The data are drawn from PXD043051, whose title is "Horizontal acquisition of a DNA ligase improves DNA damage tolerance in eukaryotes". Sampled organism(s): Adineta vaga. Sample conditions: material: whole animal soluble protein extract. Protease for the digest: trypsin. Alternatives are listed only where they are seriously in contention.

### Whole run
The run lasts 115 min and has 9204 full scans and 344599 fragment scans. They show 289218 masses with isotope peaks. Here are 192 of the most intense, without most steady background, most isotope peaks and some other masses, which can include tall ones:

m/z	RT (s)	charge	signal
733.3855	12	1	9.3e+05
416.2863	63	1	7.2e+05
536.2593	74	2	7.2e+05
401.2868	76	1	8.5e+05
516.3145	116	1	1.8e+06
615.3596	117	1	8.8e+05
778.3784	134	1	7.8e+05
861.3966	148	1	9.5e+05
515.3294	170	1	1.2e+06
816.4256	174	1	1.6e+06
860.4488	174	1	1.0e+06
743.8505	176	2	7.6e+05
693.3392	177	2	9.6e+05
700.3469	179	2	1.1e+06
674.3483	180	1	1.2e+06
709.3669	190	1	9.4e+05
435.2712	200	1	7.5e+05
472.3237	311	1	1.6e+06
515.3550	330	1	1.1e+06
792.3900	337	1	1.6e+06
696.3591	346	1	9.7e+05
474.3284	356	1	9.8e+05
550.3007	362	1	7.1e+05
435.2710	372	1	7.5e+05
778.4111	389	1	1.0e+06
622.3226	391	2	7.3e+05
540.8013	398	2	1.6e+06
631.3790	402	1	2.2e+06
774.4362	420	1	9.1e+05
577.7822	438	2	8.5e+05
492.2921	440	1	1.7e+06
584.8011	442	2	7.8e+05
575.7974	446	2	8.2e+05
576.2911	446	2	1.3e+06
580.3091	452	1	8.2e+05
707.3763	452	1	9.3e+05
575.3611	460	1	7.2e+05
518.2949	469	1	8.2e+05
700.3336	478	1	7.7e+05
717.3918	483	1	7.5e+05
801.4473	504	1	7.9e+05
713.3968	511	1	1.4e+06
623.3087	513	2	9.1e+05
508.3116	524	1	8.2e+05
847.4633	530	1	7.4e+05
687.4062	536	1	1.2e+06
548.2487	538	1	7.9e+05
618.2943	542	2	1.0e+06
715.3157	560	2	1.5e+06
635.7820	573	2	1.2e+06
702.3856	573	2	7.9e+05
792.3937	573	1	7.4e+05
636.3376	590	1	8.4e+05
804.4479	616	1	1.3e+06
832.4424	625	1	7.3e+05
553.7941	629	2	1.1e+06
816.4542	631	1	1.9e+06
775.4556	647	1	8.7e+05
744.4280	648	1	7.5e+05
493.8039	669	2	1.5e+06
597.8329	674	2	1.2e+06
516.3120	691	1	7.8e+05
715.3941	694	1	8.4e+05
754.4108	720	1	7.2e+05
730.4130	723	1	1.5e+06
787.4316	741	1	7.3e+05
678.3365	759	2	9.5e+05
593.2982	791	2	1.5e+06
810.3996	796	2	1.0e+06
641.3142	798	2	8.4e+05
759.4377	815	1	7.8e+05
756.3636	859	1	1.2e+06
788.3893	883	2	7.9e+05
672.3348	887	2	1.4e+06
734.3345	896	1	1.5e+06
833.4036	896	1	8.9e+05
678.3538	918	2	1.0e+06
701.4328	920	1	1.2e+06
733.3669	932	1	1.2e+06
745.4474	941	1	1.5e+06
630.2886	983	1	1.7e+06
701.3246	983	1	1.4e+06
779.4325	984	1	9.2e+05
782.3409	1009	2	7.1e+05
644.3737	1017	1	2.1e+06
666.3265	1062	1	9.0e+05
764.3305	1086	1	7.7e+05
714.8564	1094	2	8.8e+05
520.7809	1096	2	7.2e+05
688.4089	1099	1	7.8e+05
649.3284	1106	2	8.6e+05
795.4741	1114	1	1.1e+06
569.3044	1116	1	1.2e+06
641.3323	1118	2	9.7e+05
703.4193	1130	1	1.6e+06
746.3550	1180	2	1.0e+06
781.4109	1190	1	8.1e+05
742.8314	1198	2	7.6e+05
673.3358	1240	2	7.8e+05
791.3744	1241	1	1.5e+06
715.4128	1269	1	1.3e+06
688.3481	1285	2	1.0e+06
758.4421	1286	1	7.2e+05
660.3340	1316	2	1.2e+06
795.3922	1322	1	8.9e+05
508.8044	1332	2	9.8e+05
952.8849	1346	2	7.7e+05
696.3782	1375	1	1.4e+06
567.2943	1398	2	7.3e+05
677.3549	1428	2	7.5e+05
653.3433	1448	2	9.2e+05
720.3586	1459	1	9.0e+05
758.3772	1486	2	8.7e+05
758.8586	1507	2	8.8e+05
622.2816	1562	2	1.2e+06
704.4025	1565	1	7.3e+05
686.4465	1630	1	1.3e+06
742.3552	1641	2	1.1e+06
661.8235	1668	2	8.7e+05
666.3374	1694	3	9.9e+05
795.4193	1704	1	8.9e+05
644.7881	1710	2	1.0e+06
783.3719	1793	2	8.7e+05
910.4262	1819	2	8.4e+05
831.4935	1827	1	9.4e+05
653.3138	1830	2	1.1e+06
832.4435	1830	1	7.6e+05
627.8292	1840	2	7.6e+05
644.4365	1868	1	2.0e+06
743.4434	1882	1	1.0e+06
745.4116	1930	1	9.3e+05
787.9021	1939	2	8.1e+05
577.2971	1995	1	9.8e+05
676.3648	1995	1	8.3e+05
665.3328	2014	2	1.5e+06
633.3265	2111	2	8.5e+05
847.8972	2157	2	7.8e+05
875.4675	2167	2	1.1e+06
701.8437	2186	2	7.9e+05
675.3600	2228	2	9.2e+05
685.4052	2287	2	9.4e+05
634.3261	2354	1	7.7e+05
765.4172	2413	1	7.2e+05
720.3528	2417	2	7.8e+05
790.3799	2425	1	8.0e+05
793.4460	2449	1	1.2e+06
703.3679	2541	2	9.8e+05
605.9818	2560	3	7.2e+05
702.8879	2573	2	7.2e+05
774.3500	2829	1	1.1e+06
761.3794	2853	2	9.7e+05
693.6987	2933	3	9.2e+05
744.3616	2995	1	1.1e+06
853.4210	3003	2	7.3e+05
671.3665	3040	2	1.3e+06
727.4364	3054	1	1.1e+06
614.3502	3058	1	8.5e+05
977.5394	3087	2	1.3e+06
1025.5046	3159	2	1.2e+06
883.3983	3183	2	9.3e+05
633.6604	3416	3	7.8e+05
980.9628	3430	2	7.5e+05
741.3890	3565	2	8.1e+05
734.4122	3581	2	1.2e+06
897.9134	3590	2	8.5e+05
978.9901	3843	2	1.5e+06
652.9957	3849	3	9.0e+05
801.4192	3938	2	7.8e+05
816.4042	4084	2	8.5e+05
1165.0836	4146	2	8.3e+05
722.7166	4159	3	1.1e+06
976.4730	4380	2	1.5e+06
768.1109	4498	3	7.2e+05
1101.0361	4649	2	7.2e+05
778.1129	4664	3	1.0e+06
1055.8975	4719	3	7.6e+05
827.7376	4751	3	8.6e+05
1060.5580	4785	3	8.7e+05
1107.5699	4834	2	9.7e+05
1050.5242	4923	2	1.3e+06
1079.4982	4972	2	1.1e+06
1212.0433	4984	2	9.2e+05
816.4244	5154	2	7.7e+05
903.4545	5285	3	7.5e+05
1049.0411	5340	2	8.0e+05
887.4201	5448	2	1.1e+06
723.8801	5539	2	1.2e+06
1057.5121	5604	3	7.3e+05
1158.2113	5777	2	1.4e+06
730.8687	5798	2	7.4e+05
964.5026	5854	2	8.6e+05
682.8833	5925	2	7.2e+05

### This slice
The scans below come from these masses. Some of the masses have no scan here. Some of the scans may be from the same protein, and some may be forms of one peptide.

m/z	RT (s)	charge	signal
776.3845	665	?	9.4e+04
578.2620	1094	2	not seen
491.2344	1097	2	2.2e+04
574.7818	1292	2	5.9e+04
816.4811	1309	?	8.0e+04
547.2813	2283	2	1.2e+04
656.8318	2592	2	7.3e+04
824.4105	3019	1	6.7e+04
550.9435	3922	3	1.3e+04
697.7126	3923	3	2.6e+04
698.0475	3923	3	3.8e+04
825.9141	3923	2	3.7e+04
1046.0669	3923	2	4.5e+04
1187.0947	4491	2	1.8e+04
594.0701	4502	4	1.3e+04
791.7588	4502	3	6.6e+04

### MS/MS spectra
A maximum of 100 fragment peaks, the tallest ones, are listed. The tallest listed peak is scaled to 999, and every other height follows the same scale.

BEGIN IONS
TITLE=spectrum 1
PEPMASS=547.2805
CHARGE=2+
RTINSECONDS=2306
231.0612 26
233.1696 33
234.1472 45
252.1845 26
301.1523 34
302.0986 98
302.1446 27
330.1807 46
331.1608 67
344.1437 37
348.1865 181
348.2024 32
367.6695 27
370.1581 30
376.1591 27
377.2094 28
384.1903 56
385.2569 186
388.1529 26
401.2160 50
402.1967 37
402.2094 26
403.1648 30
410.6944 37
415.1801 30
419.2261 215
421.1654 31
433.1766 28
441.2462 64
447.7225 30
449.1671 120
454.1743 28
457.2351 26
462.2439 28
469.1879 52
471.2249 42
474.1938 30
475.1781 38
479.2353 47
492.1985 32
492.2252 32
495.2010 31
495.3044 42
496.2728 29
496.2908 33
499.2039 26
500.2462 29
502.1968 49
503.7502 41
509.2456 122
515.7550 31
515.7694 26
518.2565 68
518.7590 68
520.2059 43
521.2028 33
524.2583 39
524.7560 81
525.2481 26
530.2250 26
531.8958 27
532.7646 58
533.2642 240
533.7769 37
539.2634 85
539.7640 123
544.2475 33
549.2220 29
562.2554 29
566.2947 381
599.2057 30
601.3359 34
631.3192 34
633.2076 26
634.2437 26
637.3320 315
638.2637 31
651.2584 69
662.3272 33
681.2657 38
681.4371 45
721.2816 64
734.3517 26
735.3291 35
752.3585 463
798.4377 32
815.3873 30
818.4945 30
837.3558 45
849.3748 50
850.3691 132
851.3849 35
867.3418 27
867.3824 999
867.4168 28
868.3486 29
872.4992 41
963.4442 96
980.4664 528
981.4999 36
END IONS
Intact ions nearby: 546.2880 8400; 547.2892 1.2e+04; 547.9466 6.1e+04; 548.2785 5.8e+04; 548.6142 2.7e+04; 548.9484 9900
Annotated peaks: 234.1472: y2; 348.1865: y3; 419.2261: y4; 566.2947: y5; 637.3320: y6; 752.3585: y7; 867.3824: y8; 980.4664: y9; 457.2351: b4; 330.1807: y3-H2O; 331.1608: y3-NH3; 401.2160: y4-H2O; 402.1967: y4-NH3; 734.3517: y7-H2O; 735.3291: y7-NH3; 849.3748: y8-H2O; 850.3691: y8-NH3; 963.4442: y9-NH3; 231.0612: internal DD; 302.0986: internal DDA; 344.1437: internal LDD; 415.1801: internal LDDA; 449.1671: internal DDAF
Proposed peptide: ILDDAFANSK (prob. 99%)

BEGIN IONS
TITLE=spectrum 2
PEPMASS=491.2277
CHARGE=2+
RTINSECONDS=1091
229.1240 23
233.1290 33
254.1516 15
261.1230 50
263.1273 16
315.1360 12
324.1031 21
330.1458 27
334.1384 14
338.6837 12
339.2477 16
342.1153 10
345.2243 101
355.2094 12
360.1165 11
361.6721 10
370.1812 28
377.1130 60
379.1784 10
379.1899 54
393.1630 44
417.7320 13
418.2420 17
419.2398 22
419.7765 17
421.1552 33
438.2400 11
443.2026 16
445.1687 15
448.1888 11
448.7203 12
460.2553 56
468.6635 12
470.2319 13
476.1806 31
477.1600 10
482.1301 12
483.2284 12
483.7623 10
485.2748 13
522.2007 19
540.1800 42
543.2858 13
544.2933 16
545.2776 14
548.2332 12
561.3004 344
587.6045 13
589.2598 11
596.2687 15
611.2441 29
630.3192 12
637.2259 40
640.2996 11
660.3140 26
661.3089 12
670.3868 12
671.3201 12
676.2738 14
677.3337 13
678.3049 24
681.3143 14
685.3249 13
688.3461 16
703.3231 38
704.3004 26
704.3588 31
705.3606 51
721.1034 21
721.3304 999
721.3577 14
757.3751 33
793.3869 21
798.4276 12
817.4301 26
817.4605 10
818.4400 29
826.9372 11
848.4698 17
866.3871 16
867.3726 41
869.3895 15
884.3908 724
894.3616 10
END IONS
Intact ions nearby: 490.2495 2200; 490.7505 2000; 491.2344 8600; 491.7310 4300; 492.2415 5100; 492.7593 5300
Annotated peaks: 345.2243: y3; 460.2553: y4; 561.3004: y5; 721.3304: y6; 884.3908: y7; 261.1230: b2; 421.1552: b3; 522.2007: b4; 637.2259: b5; 543.2858: y5-H2O; 703.3231: y6-H2O; 704.3004: y6-NH3; 866.3871: y7-H2O; 867.3726: y7-NH3; 233.1290: a2; 393.1630: a3; 324.1031: internal YC[Carbamidomethyl]; 377.1130: internal C[Carbamidomethyl]TD; 476.1806: internal C[Carbamidomethyl]TDV
Proposed peptide: PYC[Carbamidomethyl]TDVAR (prob. 99%)

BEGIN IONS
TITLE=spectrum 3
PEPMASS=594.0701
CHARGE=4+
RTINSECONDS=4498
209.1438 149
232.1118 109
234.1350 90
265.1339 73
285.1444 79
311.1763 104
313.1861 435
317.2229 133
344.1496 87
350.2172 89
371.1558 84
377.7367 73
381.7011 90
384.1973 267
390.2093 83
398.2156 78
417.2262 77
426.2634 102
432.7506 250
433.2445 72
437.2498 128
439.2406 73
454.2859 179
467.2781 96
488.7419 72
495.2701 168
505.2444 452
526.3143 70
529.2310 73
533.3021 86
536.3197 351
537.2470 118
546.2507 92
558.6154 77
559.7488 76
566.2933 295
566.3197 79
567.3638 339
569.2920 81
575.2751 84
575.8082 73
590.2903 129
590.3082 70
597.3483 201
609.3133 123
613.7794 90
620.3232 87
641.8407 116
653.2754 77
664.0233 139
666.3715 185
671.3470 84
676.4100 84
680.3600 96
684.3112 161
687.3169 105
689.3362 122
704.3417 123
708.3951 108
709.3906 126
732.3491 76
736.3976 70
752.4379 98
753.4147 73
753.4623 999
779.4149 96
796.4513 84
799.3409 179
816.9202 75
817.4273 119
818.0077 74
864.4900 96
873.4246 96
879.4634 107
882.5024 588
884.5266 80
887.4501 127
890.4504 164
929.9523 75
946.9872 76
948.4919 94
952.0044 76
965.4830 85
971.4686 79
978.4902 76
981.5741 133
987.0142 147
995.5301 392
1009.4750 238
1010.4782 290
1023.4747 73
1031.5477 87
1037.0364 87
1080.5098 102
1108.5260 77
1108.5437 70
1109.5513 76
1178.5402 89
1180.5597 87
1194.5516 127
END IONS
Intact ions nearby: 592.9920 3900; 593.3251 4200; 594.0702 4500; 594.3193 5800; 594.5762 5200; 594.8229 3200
Annotated peaks: no ion series assigned
Proposed peptide: unidentified

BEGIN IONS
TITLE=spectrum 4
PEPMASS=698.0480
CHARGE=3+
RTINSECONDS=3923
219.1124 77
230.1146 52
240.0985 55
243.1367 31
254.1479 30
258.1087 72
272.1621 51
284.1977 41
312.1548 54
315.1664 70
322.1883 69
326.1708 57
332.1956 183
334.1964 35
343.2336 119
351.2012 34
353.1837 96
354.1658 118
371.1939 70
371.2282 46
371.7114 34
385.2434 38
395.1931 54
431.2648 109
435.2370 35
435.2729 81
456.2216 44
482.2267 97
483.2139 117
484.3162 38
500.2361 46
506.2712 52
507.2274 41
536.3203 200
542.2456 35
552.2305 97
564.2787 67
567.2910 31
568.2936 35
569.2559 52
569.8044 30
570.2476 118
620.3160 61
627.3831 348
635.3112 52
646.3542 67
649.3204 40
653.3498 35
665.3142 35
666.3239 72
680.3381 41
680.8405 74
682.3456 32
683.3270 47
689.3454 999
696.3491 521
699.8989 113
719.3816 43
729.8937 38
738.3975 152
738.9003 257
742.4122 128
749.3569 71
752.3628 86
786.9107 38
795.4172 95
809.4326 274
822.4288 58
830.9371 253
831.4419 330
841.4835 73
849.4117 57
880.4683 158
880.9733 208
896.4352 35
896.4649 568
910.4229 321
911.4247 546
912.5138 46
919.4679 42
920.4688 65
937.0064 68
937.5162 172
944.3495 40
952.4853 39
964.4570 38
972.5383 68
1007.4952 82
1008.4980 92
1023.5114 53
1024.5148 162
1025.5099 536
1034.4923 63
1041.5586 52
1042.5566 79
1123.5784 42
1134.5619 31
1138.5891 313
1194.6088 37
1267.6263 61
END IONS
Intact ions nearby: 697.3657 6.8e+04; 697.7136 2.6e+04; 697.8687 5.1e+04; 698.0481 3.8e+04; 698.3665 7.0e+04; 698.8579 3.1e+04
Annotated peaks: 627.3831: y6; 742.4122: y7; 371.7114: y7 2+; 841.4835: y8; 912.5138: y9; 1041.5586: y10; 646.3542: y12 2+; 738.3975: y14 2+; 795.4172: y15 2+; 937.0064: y18 2+; 972.5383: y19 2+; 219.1124: b2; 332.1956: b3; 431.2648: b4; 830.9371: b16 2+; 880.4683: b17 2+; 315.1664: y3-NH3; 786.9107: y15-NH3 2+; 919.4679: b9-H2O; 920.4688: b9-NH3; 822.4288: b16-NH3 2+; 284.1977: internal ALV; 312.1548: internal VDP; 435.2370: internal PSHL; 564.2787: internal PSHLE; 635.3112: internal PSHLEA; 738.9003: y14 2+ iso1; 831.4419: b16 2+ iso1; 880.9733: b17 2+ iso1; 937.5162: y18 2+ iso1; 1042.5566: y10 iso1
Proposed peptide: FALVANPSHLEAVDPVVQGK picked at isotope +1 (prob. 99%)

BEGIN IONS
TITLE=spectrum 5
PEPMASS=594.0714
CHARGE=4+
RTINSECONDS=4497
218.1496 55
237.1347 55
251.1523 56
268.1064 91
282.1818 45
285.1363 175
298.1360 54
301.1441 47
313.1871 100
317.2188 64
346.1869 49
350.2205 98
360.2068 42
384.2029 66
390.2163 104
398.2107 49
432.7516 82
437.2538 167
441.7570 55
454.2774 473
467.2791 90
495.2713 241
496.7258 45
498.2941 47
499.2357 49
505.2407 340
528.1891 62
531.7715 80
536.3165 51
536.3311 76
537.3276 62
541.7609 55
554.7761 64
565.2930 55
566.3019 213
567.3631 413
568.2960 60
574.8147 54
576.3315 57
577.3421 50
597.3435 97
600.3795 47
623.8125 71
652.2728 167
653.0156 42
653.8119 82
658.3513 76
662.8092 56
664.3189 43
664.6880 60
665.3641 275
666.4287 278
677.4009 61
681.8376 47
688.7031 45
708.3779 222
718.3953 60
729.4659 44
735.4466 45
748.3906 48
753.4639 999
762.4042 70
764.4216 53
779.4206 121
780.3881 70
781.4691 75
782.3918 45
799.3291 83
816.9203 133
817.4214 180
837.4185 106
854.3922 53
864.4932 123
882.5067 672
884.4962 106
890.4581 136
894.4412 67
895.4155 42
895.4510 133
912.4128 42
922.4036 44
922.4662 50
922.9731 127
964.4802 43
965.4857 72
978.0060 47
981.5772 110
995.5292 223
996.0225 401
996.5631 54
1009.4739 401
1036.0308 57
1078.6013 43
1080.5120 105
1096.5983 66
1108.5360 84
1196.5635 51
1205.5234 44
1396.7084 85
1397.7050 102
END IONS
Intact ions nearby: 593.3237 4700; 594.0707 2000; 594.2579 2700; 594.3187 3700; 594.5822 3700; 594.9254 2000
Annotated peaks: no ion series assigned
Proposed peptide: unidentified

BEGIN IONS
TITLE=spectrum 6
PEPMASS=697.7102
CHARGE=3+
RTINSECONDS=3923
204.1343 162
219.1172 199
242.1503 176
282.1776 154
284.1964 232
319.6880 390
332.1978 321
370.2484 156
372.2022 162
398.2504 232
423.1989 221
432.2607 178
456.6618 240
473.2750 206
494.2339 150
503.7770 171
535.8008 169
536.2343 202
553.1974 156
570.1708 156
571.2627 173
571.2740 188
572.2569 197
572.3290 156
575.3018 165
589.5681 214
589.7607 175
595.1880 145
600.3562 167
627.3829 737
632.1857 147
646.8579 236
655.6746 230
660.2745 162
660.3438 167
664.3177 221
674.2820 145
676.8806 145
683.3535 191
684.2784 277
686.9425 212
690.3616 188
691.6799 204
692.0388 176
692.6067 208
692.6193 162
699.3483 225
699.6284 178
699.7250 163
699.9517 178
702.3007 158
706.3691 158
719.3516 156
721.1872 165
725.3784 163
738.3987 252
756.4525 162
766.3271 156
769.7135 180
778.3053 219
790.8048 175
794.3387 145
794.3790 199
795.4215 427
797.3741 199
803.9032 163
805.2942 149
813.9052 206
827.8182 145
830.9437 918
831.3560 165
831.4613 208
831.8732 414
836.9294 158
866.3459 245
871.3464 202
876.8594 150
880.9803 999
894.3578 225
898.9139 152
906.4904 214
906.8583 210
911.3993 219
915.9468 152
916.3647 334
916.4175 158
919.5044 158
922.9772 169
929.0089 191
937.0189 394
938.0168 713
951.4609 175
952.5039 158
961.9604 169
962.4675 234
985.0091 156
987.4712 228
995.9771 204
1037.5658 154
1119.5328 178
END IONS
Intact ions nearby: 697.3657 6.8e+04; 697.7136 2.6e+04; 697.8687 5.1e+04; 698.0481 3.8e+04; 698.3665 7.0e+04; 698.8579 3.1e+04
Annotated peaks: 204.1343: y2; 627.3829: y6; 738.3987: y14 2+; 795.4215: y15 2+; 937.0189: y18 2+; 332.1978: b3; 830.9437: b16 2+; 725.3784: y7-NH3; 692.0388: prec-NH3 3+
Proposed peptide: FALVANPSHLEAVDPVVQGK (prob. 90%)

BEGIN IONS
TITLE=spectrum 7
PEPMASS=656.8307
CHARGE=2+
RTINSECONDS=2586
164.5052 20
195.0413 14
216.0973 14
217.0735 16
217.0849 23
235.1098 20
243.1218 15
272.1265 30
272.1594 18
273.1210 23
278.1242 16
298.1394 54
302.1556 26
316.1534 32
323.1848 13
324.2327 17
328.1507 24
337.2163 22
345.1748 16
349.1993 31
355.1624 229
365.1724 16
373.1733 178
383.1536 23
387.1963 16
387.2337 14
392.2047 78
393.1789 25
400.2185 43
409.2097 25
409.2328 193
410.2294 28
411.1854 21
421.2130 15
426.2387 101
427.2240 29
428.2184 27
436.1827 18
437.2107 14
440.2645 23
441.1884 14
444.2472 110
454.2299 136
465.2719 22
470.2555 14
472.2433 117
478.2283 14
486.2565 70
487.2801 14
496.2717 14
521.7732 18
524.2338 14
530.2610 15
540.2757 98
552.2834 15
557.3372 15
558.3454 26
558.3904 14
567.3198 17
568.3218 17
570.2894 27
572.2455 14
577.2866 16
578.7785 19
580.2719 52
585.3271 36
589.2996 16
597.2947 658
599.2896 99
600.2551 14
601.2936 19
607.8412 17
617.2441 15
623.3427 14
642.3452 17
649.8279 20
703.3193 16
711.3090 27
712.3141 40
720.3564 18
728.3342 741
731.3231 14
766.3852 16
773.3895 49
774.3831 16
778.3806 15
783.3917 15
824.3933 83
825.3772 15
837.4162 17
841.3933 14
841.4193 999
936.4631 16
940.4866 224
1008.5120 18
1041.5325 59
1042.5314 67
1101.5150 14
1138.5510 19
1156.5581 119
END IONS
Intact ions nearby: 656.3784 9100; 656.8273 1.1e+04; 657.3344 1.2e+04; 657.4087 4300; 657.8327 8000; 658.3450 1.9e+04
Annotated peaks: 409.2328: y3; 540.2757: y4; 597.2947: y5; 728.3342: y6; 841.4193: y7; 421.2130: y7 2+; 940.4866: y8; 1041.5325: y9; 1156.5581: y10; 578.7785: y10 2+; 272.1265: b3; 373.1733: b4; 472.2433: b5; 585.3271: b6; 773.3895: b8; 1138.5510: b11; 392.2047: y3-NH3; 580.2719: y5-NH3; 711.3090: y6-NH3; 824.3933: y7-NH3; 355.1624: b4-H2O; 454.2299: b5-H2O; 567.3198: b6-H2O; 444.2472: a5; 217.0849: internal DT; 298.1394: internal VDT-H2O; 302.1556: internal IMG; 316.1534: internal VDT; 1042.5314: y9 iso1
Proposed peptide: GVDTVIMGMPHR (prob. 99%)

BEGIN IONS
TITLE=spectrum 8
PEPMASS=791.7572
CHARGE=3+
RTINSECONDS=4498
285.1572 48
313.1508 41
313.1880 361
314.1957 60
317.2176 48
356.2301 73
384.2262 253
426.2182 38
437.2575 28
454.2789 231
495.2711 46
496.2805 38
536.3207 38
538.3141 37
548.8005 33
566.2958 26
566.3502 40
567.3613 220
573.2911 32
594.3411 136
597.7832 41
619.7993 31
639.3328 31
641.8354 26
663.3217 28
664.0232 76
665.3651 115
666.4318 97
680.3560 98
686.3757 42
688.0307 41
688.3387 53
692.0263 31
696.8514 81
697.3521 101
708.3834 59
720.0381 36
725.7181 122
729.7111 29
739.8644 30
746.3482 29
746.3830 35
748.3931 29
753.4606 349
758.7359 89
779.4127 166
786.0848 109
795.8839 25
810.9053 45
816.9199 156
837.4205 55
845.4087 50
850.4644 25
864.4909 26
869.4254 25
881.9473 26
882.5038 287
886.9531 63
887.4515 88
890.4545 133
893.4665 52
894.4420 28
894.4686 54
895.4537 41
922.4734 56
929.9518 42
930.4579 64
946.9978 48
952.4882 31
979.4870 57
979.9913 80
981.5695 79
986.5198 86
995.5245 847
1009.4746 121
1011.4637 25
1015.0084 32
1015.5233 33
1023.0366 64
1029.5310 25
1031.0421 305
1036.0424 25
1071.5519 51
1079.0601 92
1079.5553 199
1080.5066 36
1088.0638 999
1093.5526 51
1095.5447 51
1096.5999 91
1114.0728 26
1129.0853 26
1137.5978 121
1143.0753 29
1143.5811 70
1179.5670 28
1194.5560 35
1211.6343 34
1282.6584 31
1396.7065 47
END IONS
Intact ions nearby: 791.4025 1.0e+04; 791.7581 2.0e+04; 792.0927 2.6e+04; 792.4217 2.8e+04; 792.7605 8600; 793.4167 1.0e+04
Annotated peaks: no ion series assigned
Proposed peptide: none found

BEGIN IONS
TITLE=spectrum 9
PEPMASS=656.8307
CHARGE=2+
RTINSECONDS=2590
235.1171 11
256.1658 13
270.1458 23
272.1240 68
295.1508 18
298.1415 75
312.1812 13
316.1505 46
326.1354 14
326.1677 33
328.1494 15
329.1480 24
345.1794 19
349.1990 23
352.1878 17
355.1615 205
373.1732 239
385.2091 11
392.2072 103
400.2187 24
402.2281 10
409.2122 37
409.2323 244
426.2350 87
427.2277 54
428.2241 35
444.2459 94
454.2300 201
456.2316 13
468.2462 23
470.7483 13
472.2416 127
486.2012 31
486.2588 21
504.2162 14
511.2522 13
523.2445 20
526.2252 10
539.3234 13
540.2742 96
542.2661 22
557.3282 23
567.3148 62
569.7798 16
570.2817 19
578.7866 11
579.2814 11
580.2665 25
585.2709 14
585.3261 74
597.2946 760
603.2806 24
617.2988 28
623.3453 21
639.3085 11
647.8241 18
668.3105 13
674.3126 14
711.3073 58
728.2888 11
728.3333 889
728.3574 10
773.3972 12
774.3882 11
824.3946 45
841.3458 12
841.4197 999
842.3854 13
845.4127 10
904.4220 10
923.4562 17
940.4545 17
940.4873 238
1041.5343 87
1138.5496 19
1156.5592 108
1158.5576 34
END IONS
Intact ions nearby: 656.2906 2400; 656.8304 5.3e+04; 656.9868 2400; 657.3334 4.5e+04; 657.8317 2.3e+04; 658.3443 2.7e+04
The same precursor as scan 7 and at about the same time. Shared peaks include that scan's y4, y5, y6, y7, y8, y9, y10 and y10 2+.
Annotated peaks: 312.1812: y2; 409.2323: y3; 540.2742: y4; 597.2946: y5; 728.3333: y6; 841.4197: y7; 940.4873: y8; 470.7483: y8 2+; 1041.5343: y9; 1156.5592: y10; 578.7866: y10 2+; 272.1240: b3; 373.1732: b4; 472.2416: b5; 585.3261: b6; 773.3972: b8; 904.4220: b9; 1138.5496: b11; 569.7798: b11 2+; 295.1508: y2-NH3; 392.2072: y3-NH3; 523.2445: y4-NH3; 580.2665: y5-NH3; 711.3073: y6-NH3; 824.3946: y7-NH3; 923.4562: y8-NH3; 355.1615: b4-H2O; 454.2300: b5-H2O; 567.3148: b6-H2O; 345.1794: a4; 444.2459: a5; 557.3282: a6; 647.8241: prec-H2O 2+; 298.1415: internal VDT-H2O; 316.1505: internal VDT; 570.2817: b11 2+ iso1
Proposed peptide: GVDTVIMGMPHR (prob. 99%)

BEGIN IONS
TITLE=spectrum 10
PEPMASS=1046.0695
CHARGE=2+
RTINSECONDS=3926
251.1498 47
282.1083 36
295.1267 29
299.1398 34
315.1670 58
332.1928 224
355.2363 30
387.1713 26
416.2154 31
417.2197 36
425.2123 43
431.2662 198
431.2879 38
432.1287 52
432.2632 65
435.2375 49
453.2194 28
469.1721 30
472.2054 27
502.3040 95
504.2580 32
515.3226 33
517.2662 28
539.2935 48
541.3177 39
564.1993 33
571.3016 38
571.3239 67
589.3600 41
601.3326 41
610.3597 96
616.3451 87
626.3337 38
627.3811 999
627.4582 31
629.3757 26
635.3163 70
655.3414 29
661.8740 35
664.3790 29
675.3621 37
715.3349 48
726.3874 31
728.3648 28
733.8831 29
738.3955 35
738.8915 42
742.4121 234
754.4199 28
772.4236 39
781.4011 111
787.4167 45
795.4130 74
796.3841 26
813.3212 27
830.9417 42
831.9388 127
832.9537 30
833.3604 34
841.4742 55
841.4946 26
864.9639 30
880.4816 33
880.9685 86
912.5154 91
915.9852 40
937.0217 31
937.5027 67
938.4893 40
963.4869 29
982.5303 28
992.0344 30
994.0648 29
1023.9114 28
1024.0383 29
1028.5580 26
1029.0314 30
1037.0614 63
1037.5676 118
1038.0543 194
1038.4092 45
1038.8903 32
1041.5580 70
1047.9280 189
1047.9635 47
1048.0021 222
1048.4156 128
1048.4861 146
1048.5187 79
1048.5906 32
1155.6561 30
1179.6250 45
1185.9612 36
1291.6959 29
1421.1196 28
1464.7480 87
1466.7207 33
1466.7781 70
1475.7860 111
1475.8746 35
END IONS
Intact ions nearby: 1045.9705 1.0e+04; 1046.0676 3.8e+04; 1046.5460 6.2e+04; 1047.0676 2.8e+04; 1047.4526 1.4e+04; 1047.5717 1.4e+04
The same neutral mass as scan 6, at another charge and at about the same time. Recurring here: that scan's b3, b16 2+, y6, y14 2+, y15 2+ and y18 2+.
Annotated peaks: 627.3811: y6; 742.4121: y7; 841.4742: y8; 912.5154: y9; 1041.5580: y10; 1291.6959: y12; 1475.7860: y14; 738.3955: y14 2+; 795.4130: y15 2+; 937.0217: y18 2+; 332.1928: b3; 431.2662: b4; 502.3040: b5; 616.3451: b6; 937.5027: b9; 1179.6250: b11; 675.3621: b13 2+; 1464.7480: b14; 781.4011: b15 2+; 830.9417: b16 2+; 880.4816: b17 2+; 315.1670: y3-NH3; 610.3597: y6-NH3; 1037.0614: prec-H2O 2+; 1037.5676: prec-NH3 2+; 251.1498: internal HL; 355.2363: internal ALVA; 435.2375: internal PSHL; 635.3163: internal PSHLEA; 738.8915: y14 2+ iso1
Proposed peptide: FALVANPSHLEAVDPVVQGK (prob. 99%)

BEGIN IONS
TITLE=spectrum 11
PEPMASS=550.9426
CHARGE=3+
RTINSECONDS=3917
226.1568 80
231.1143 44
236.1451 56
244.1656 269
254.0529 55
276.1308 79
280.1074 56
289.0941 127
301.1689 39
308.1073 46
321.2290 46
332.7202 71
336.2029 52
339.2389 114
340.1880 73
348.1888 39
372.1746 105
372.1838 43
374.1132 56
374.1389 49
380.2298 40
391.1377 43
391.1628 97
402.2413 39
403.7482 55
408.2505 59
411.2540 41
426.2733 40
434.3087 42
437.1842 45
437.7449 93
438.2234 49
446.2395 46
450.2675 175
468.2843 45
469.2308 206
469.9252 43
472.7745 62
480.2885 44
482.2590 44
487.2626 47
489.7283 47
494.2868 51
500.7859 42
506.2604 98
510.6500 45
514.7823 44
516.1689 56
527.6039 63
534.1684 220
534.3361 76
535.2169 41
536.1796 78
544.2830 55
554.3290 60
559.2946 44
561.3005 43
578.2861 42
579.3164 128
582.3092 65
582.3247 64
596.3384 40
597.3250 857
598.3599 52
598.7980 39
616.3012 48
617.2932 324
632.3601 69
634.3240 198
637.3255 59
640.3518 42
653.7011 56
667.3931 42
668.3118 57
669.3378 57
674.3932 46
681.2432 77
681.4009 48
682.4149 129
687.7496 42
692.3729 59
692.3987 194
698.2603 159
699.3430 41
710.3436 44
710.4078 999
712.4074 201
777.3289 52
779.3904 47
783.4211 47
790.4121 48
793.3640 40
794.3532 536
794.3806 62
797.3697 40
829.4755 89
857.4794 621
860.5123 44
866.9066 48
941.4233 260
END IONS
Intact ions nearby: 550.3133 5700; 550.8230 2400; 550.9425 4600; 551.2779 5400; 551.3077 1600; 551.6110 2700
Annotated peaks: 244.1656: y2; 506.2604: y4; 634.3240: y5; 794.3532: y6; 941.4233: y7; 226.1568: b2; 339.2389: b3; 468.2843: b4; 597.3250: b5; 710.4078: b6; 857.4794: b7; 616.3012: y5-H2O; 617.2932: y5-NH3; 777.3289: y6-NH3; 321.2290: b3-H2O; 450.2675: b4-H2O; 579.3164: b5-H2O; 692.3987: b6-H2O; 682.4149: a6; 308.1073: internal FC[Carbamidomethyl]; 340.1880: internal PLE; 372.1746: internal LEE; 391.1628: internal QFD; 469.2308: internal PLEE
Proposed peptide: KPLEELFC[Carbamidomethyl]QFDPK (prob. 50%) or KPLEEIFC[Carbamidomethyl]QFDPK (prob. 50%)
I/L variants: identical fragment masses.

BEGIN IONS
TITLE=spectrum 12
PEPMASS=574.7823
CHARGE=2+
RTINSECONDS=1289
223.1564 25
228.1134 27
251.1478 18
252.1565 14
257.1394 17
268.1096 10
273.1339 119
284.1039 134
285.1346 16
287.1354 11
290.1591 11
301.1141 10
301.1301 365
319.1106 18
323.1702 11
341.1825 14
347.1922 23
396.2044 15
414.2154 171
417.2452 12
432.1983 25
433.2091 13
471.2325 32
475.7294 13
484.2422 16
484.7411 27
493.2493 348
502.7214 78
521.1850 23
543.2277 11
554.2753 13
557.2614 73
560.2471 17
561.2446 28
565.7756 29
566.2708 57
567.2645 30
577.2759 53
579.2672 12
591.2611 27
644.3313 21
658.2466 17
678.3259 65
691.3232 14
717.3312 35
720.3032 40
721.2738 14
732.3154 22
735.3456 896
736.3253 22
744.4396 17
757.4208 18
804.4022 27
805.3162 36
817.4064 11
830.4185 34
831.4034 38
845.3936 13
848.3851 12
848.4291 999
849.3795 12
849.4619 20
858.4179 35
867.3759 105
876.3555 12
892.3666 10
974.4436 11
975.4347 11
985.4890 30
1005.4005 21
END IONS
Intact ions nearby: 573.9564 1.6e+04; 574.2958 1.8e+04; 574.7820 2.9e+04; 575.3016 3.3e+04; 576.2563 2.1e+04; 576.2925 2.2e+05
Annotated peaks: 417.2452: y3; 577.2759: y4; 678.3259: y5; 735.3456: y6; 848.4291: y7; 985.4890: y8; 493.2493: y8 2+; 301.1301: b2; 414.2154: b3; 471.2325: b4; 732.3154: b6; 845.3936: b7; 974.4436: b8; 287.1354: y2-NH3; 560.2471: y4-NH3; 717.3312: y6-H2O; 830.4185: y7-H2O; 831.4034: y7-NH3; 484.2422: y8-H2O 2+; 484.7411: y8-NH3 2+; 396.2044: b3-H2O; 554.2753: b5-H2O; 273.1339: a2; 817.4064: a7; 565.7756: prec-H2O 2+; 566.2708: prec-NH3 2+
Proposed peptide: YHLGTC[Carbamidomethyl]IER (prob. 99%)

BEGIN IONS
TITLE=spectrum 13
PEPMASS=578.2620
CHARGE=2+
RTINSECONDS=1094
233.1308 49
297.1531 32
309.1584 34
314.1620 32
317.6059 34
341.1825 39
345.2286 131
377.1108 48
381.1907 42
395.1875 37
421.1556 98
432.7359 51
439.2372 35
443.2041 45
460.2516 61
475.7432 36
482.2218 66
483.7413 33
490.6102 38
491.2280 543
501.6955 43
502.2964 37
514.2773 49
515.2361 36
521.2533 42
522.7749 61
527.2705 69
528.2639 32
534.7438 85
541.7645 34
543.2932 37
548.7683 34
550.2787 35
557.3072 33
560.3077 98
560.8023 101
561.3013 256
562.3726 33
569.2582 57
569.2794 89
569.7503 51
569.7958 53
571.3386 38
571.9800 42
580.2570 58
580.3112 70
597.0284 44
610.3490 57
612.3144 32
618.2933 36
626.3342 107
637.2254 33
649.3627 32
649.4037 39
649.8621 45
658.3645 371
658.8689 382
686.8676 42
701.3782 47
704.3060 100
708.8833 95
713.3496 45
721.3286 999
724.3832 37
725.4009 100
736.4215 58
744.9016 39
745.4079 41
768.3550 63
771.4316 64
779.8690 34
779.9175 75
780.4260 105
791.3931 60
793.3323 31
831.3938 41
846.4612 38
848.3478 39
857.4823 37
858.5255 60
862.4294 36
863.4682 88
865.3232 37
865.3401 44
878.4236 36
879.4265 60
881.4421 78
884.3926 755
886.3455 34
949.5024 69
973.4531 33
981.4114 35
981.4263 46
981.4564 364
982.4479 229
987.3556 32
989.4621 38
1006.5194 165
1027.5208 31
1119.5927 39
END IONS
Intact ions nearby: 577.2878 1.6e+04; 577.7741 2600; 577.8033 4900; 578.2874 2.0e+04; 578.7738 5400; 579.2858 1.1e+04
Relative to scan 2, the neutral mass is about 174.07 Da heavier. The peaks in common include that scan's y3, y4, y5, y6 and y7.
Annotated peaks: 345.2286: y3; 460.2516: y4; 561.3013: y5; 721.3286: y6; 884.3926: y7; 981.4564: y8; 491.2280: y8 2+; 534.7438: y9 2+; 981.4114: b9; 543.2932: y5-H2O; 704.3060: y6-NH3; 482.2218: y8-H2O 2+; 569.2582: prec-H2O 2+; 569.7503: prec-NH3 2+; 377.1108: internal C[Carbamidomethyl]TD; 421.1556: internal PYC[Carbamidomethyl]
Proposed peptide: SSPYC[Carbamidomethyl]TDVAR (prob. 99%)

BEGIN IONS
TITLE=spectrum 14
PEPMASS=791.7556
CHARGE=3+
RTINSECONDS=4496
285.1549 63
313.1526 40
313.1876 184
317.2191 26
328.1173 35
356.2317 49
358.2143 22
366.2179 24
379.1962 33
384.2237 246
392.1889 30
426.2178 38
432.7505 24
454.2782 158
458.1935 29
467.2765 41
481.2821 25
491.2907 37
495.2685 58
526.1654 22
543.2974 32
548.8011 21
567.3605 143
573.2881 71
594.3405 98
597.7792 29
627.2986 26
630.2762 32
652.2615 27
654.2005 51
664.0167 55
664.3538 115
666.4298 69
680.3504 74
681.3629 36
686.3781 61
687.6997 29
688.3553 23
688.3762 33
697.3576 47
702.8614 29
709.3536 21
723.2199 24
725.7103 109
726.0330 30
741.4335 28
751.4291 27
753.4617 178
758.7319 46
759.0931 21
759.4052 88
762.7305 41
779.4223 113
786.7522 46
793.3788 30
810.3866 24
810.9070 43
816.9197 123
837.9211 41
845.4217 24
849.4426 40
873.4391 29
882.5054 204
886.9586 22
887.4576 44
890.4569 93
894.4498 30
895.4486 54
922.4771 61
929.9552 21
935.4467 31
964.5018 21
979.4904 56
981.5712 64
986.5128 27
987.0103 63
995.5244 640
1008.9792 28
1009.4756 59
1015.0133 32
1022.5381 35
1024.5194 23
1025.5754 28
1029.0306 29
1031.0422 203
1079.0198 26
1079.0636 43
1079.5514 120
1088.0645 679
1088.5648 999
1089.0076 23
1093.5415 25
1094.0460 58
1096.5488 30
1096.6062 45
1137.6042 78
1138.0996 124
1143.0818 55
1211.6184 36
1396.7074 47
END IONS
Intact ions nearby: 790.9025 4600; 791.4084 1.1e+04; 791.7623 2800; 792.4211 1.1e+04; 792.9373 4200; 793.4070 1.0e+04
Annotated peaks: no ion series assigned
Proposed peptide: none found

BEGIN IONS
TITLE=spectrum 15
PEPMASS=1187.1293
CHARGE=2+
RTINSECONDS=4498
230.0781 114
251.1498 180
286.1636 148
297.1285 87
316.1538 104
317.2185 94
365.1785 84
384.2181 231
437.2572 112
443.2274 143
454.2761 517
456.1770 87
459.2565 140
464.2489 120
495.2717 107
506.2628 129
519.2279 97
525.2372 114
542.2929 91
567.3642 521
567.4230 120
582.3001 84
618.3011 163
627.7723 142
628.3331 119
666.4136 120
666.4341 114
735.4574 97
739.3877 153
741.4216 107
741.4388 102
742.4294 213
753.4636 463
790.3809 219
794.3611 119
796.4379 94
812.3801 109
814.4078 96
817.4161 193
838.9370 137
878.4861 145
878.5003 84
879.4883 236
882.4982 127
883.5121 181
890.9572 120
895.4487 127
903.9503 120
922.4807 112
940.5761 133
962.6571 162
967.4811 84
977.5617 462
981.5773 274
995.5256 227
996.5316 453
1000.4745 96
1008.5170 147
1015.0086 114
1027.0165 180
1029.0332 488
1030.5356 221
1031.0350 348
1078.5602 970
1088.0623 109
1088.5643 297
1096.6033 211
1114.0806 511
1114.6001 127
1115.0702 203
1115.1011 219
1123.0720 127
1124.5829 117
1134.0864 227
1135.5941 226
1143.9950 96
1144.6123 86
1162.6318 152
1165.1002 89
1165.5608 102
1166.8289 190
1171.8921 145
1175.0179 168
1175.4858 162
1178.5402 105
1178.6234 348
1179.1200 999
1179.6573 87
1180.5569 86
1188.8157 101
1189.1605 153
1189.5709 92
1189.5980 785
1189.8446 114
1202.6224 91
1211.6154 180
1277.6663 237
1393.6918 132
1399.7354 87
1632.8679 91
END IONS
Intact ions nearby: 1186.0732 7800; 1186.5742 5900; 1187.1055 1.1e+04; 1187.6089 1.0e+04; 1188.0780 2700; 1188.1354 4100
Annotated peaks: no ion series assigned
Proposed peptide: unidentified

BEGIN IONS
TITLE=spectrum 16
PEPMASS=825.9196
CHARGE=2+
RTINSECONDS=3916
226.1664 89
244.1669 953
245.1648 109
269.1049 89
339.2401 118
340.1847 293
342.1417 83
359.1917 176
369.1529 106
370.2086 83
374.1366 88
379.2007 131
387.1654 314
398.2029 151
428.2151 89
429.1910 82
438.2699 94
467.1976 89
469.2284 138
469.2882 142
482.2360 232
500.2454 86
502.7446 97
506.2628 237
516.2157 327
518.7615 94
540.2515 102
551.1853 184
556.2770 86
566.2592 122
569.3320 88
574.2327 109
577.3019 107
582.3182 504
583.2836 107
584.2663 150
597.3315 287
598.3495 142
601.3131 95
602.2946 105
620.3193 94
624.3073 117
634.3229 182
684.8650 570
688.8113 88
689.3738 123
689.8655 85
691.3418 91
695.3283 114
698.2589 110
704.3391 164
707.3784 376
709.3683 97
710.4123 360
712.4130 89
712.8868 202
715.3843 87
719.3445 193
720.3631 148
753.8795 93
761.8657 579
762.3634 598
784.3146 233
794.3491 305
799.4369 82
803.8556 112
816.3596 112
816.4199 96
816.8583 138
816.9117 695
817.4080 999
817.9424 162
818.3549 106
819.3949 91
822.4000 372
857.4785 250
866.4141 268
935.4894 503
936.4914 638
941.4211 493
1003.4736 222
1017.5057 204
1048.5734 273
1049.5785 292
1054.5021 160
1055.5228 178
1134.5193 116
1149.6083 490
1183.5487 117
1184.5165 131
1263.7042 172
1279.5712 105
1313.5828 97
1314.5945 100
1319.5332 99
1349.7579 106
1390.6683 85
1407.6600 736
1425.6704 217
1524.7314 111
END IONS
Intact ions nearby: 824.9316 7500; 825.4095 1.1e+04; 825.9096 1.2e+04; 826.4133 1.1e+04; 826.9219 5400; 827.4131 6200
Annotated peaks: 244.1669: y2; 359.1917: y3; 506.2628: y4; 634.3229: y5; 794.3491: y6; 941.4211: y7; 1054.5021: y8; 1183.5487: y9; 1425.6704: y11; 761.8657: y12 2+; 339.2401: b3; 597.3315: b5; 710.4123: b6; 857.4785: b7; 1017.5057: b8; 1407.6600: b11; 704.3391: b11 2+; 500.2454: b8-H2O 2+; 695.3283: b11-H2O 2+; 569.3320: a5; 816.9117: prec-H2O 2+; 817.4080: prec-NH3 2+; 340.1847: internal PLE; 469.2284: internal PLEE; 582.3182: internal PLEEL; 762.3634: y12 2+ iso1
Proposed peptide: KPLEELFC[Carbamidomethyl]QFDPK (prob. 50%) or KPLEEIFC[Carbamidomethyl]QFDPK (prob. 50%)
I/L variants: identical fragment masses.
Probably co-isolated: ANNSLTIIDTGIGMTK/2 at m/z 824.94, with 379.2007: y3; 387.1654: b4; 707.3784: y7; 822.4000: y8; 935.4894: y9; 1048.5734: y10

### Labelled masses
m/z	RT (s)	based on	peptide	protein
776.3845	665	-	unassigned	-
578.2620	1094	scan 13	SSPYC[Carbamidomethyl]TDVAR	2-oxoglutarate dehydrogenase complex component E1 (A0A813R037)
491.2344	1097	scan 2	PYC[Carbamidomethyl]TDVAR	2-oxoglutarate dehydrogenase complex component E1 (A0A813R037)
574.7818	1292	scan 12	YHLGTC[Carbamidomethyl]IER	2-oxoglutarate dehydrogenase complex component E1 (A0A813R037)
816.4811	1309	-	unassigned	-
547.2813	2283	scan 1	ILDDAFANSK	2-oxoglutarate dehydrogenase complex component E1 (A0A813R037)
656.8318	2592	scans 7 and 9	GVDTVIMGMPHR	2-oxoglutarate dehydrogenase complex component E1 (A0A813R037)
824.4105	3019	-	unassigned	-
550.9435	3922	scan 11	KPLEELFC[Carbamidomethyl]QFDPK (I or L uncertain)	2-oxoglutarate dehydrogenase complex component E1 (A0A813R037)
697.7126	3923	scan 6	FALVANPSHLEAVDPVVQGK	2-oxoglutarate dehydrogenase complex component E1 (A0A813R037)
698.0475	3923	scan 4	FALVANPSHLEAVDPVVQGK picked at isotope +1	2-oxoglutarate dehydrogenase complex component E1 (A0A813R037)
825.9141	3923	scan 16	KPLEELFC[Carbamidomethyl]QFDPK (I or L uncertain)	2-oxoglutarate dehydrogenase complex component E1 (A0A813R037)
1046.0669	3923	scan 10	FALVANPSHLEAVDPVVQGK	2-oxoglutarate dehydrogenase complex component E1 (A0A813R037)
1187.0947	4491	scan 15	unassigned	-
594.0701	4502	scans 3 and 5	unassigned	-
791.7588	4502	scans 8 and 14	unassigned	-

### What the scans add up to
- Scans 1, 2, 4, 6, 7, 9, 10, 11, 12, 13 and 16: 7 peptides of 2-oxoglutarate dehydrogenase complex component E1 (EDS130_LOCUS3526, A0A813R037, Adineta ricciae). These scans cover residues 479-490, 502-514, 528-536, 547-566, 636-645 and 744-753 of its 1665 residues.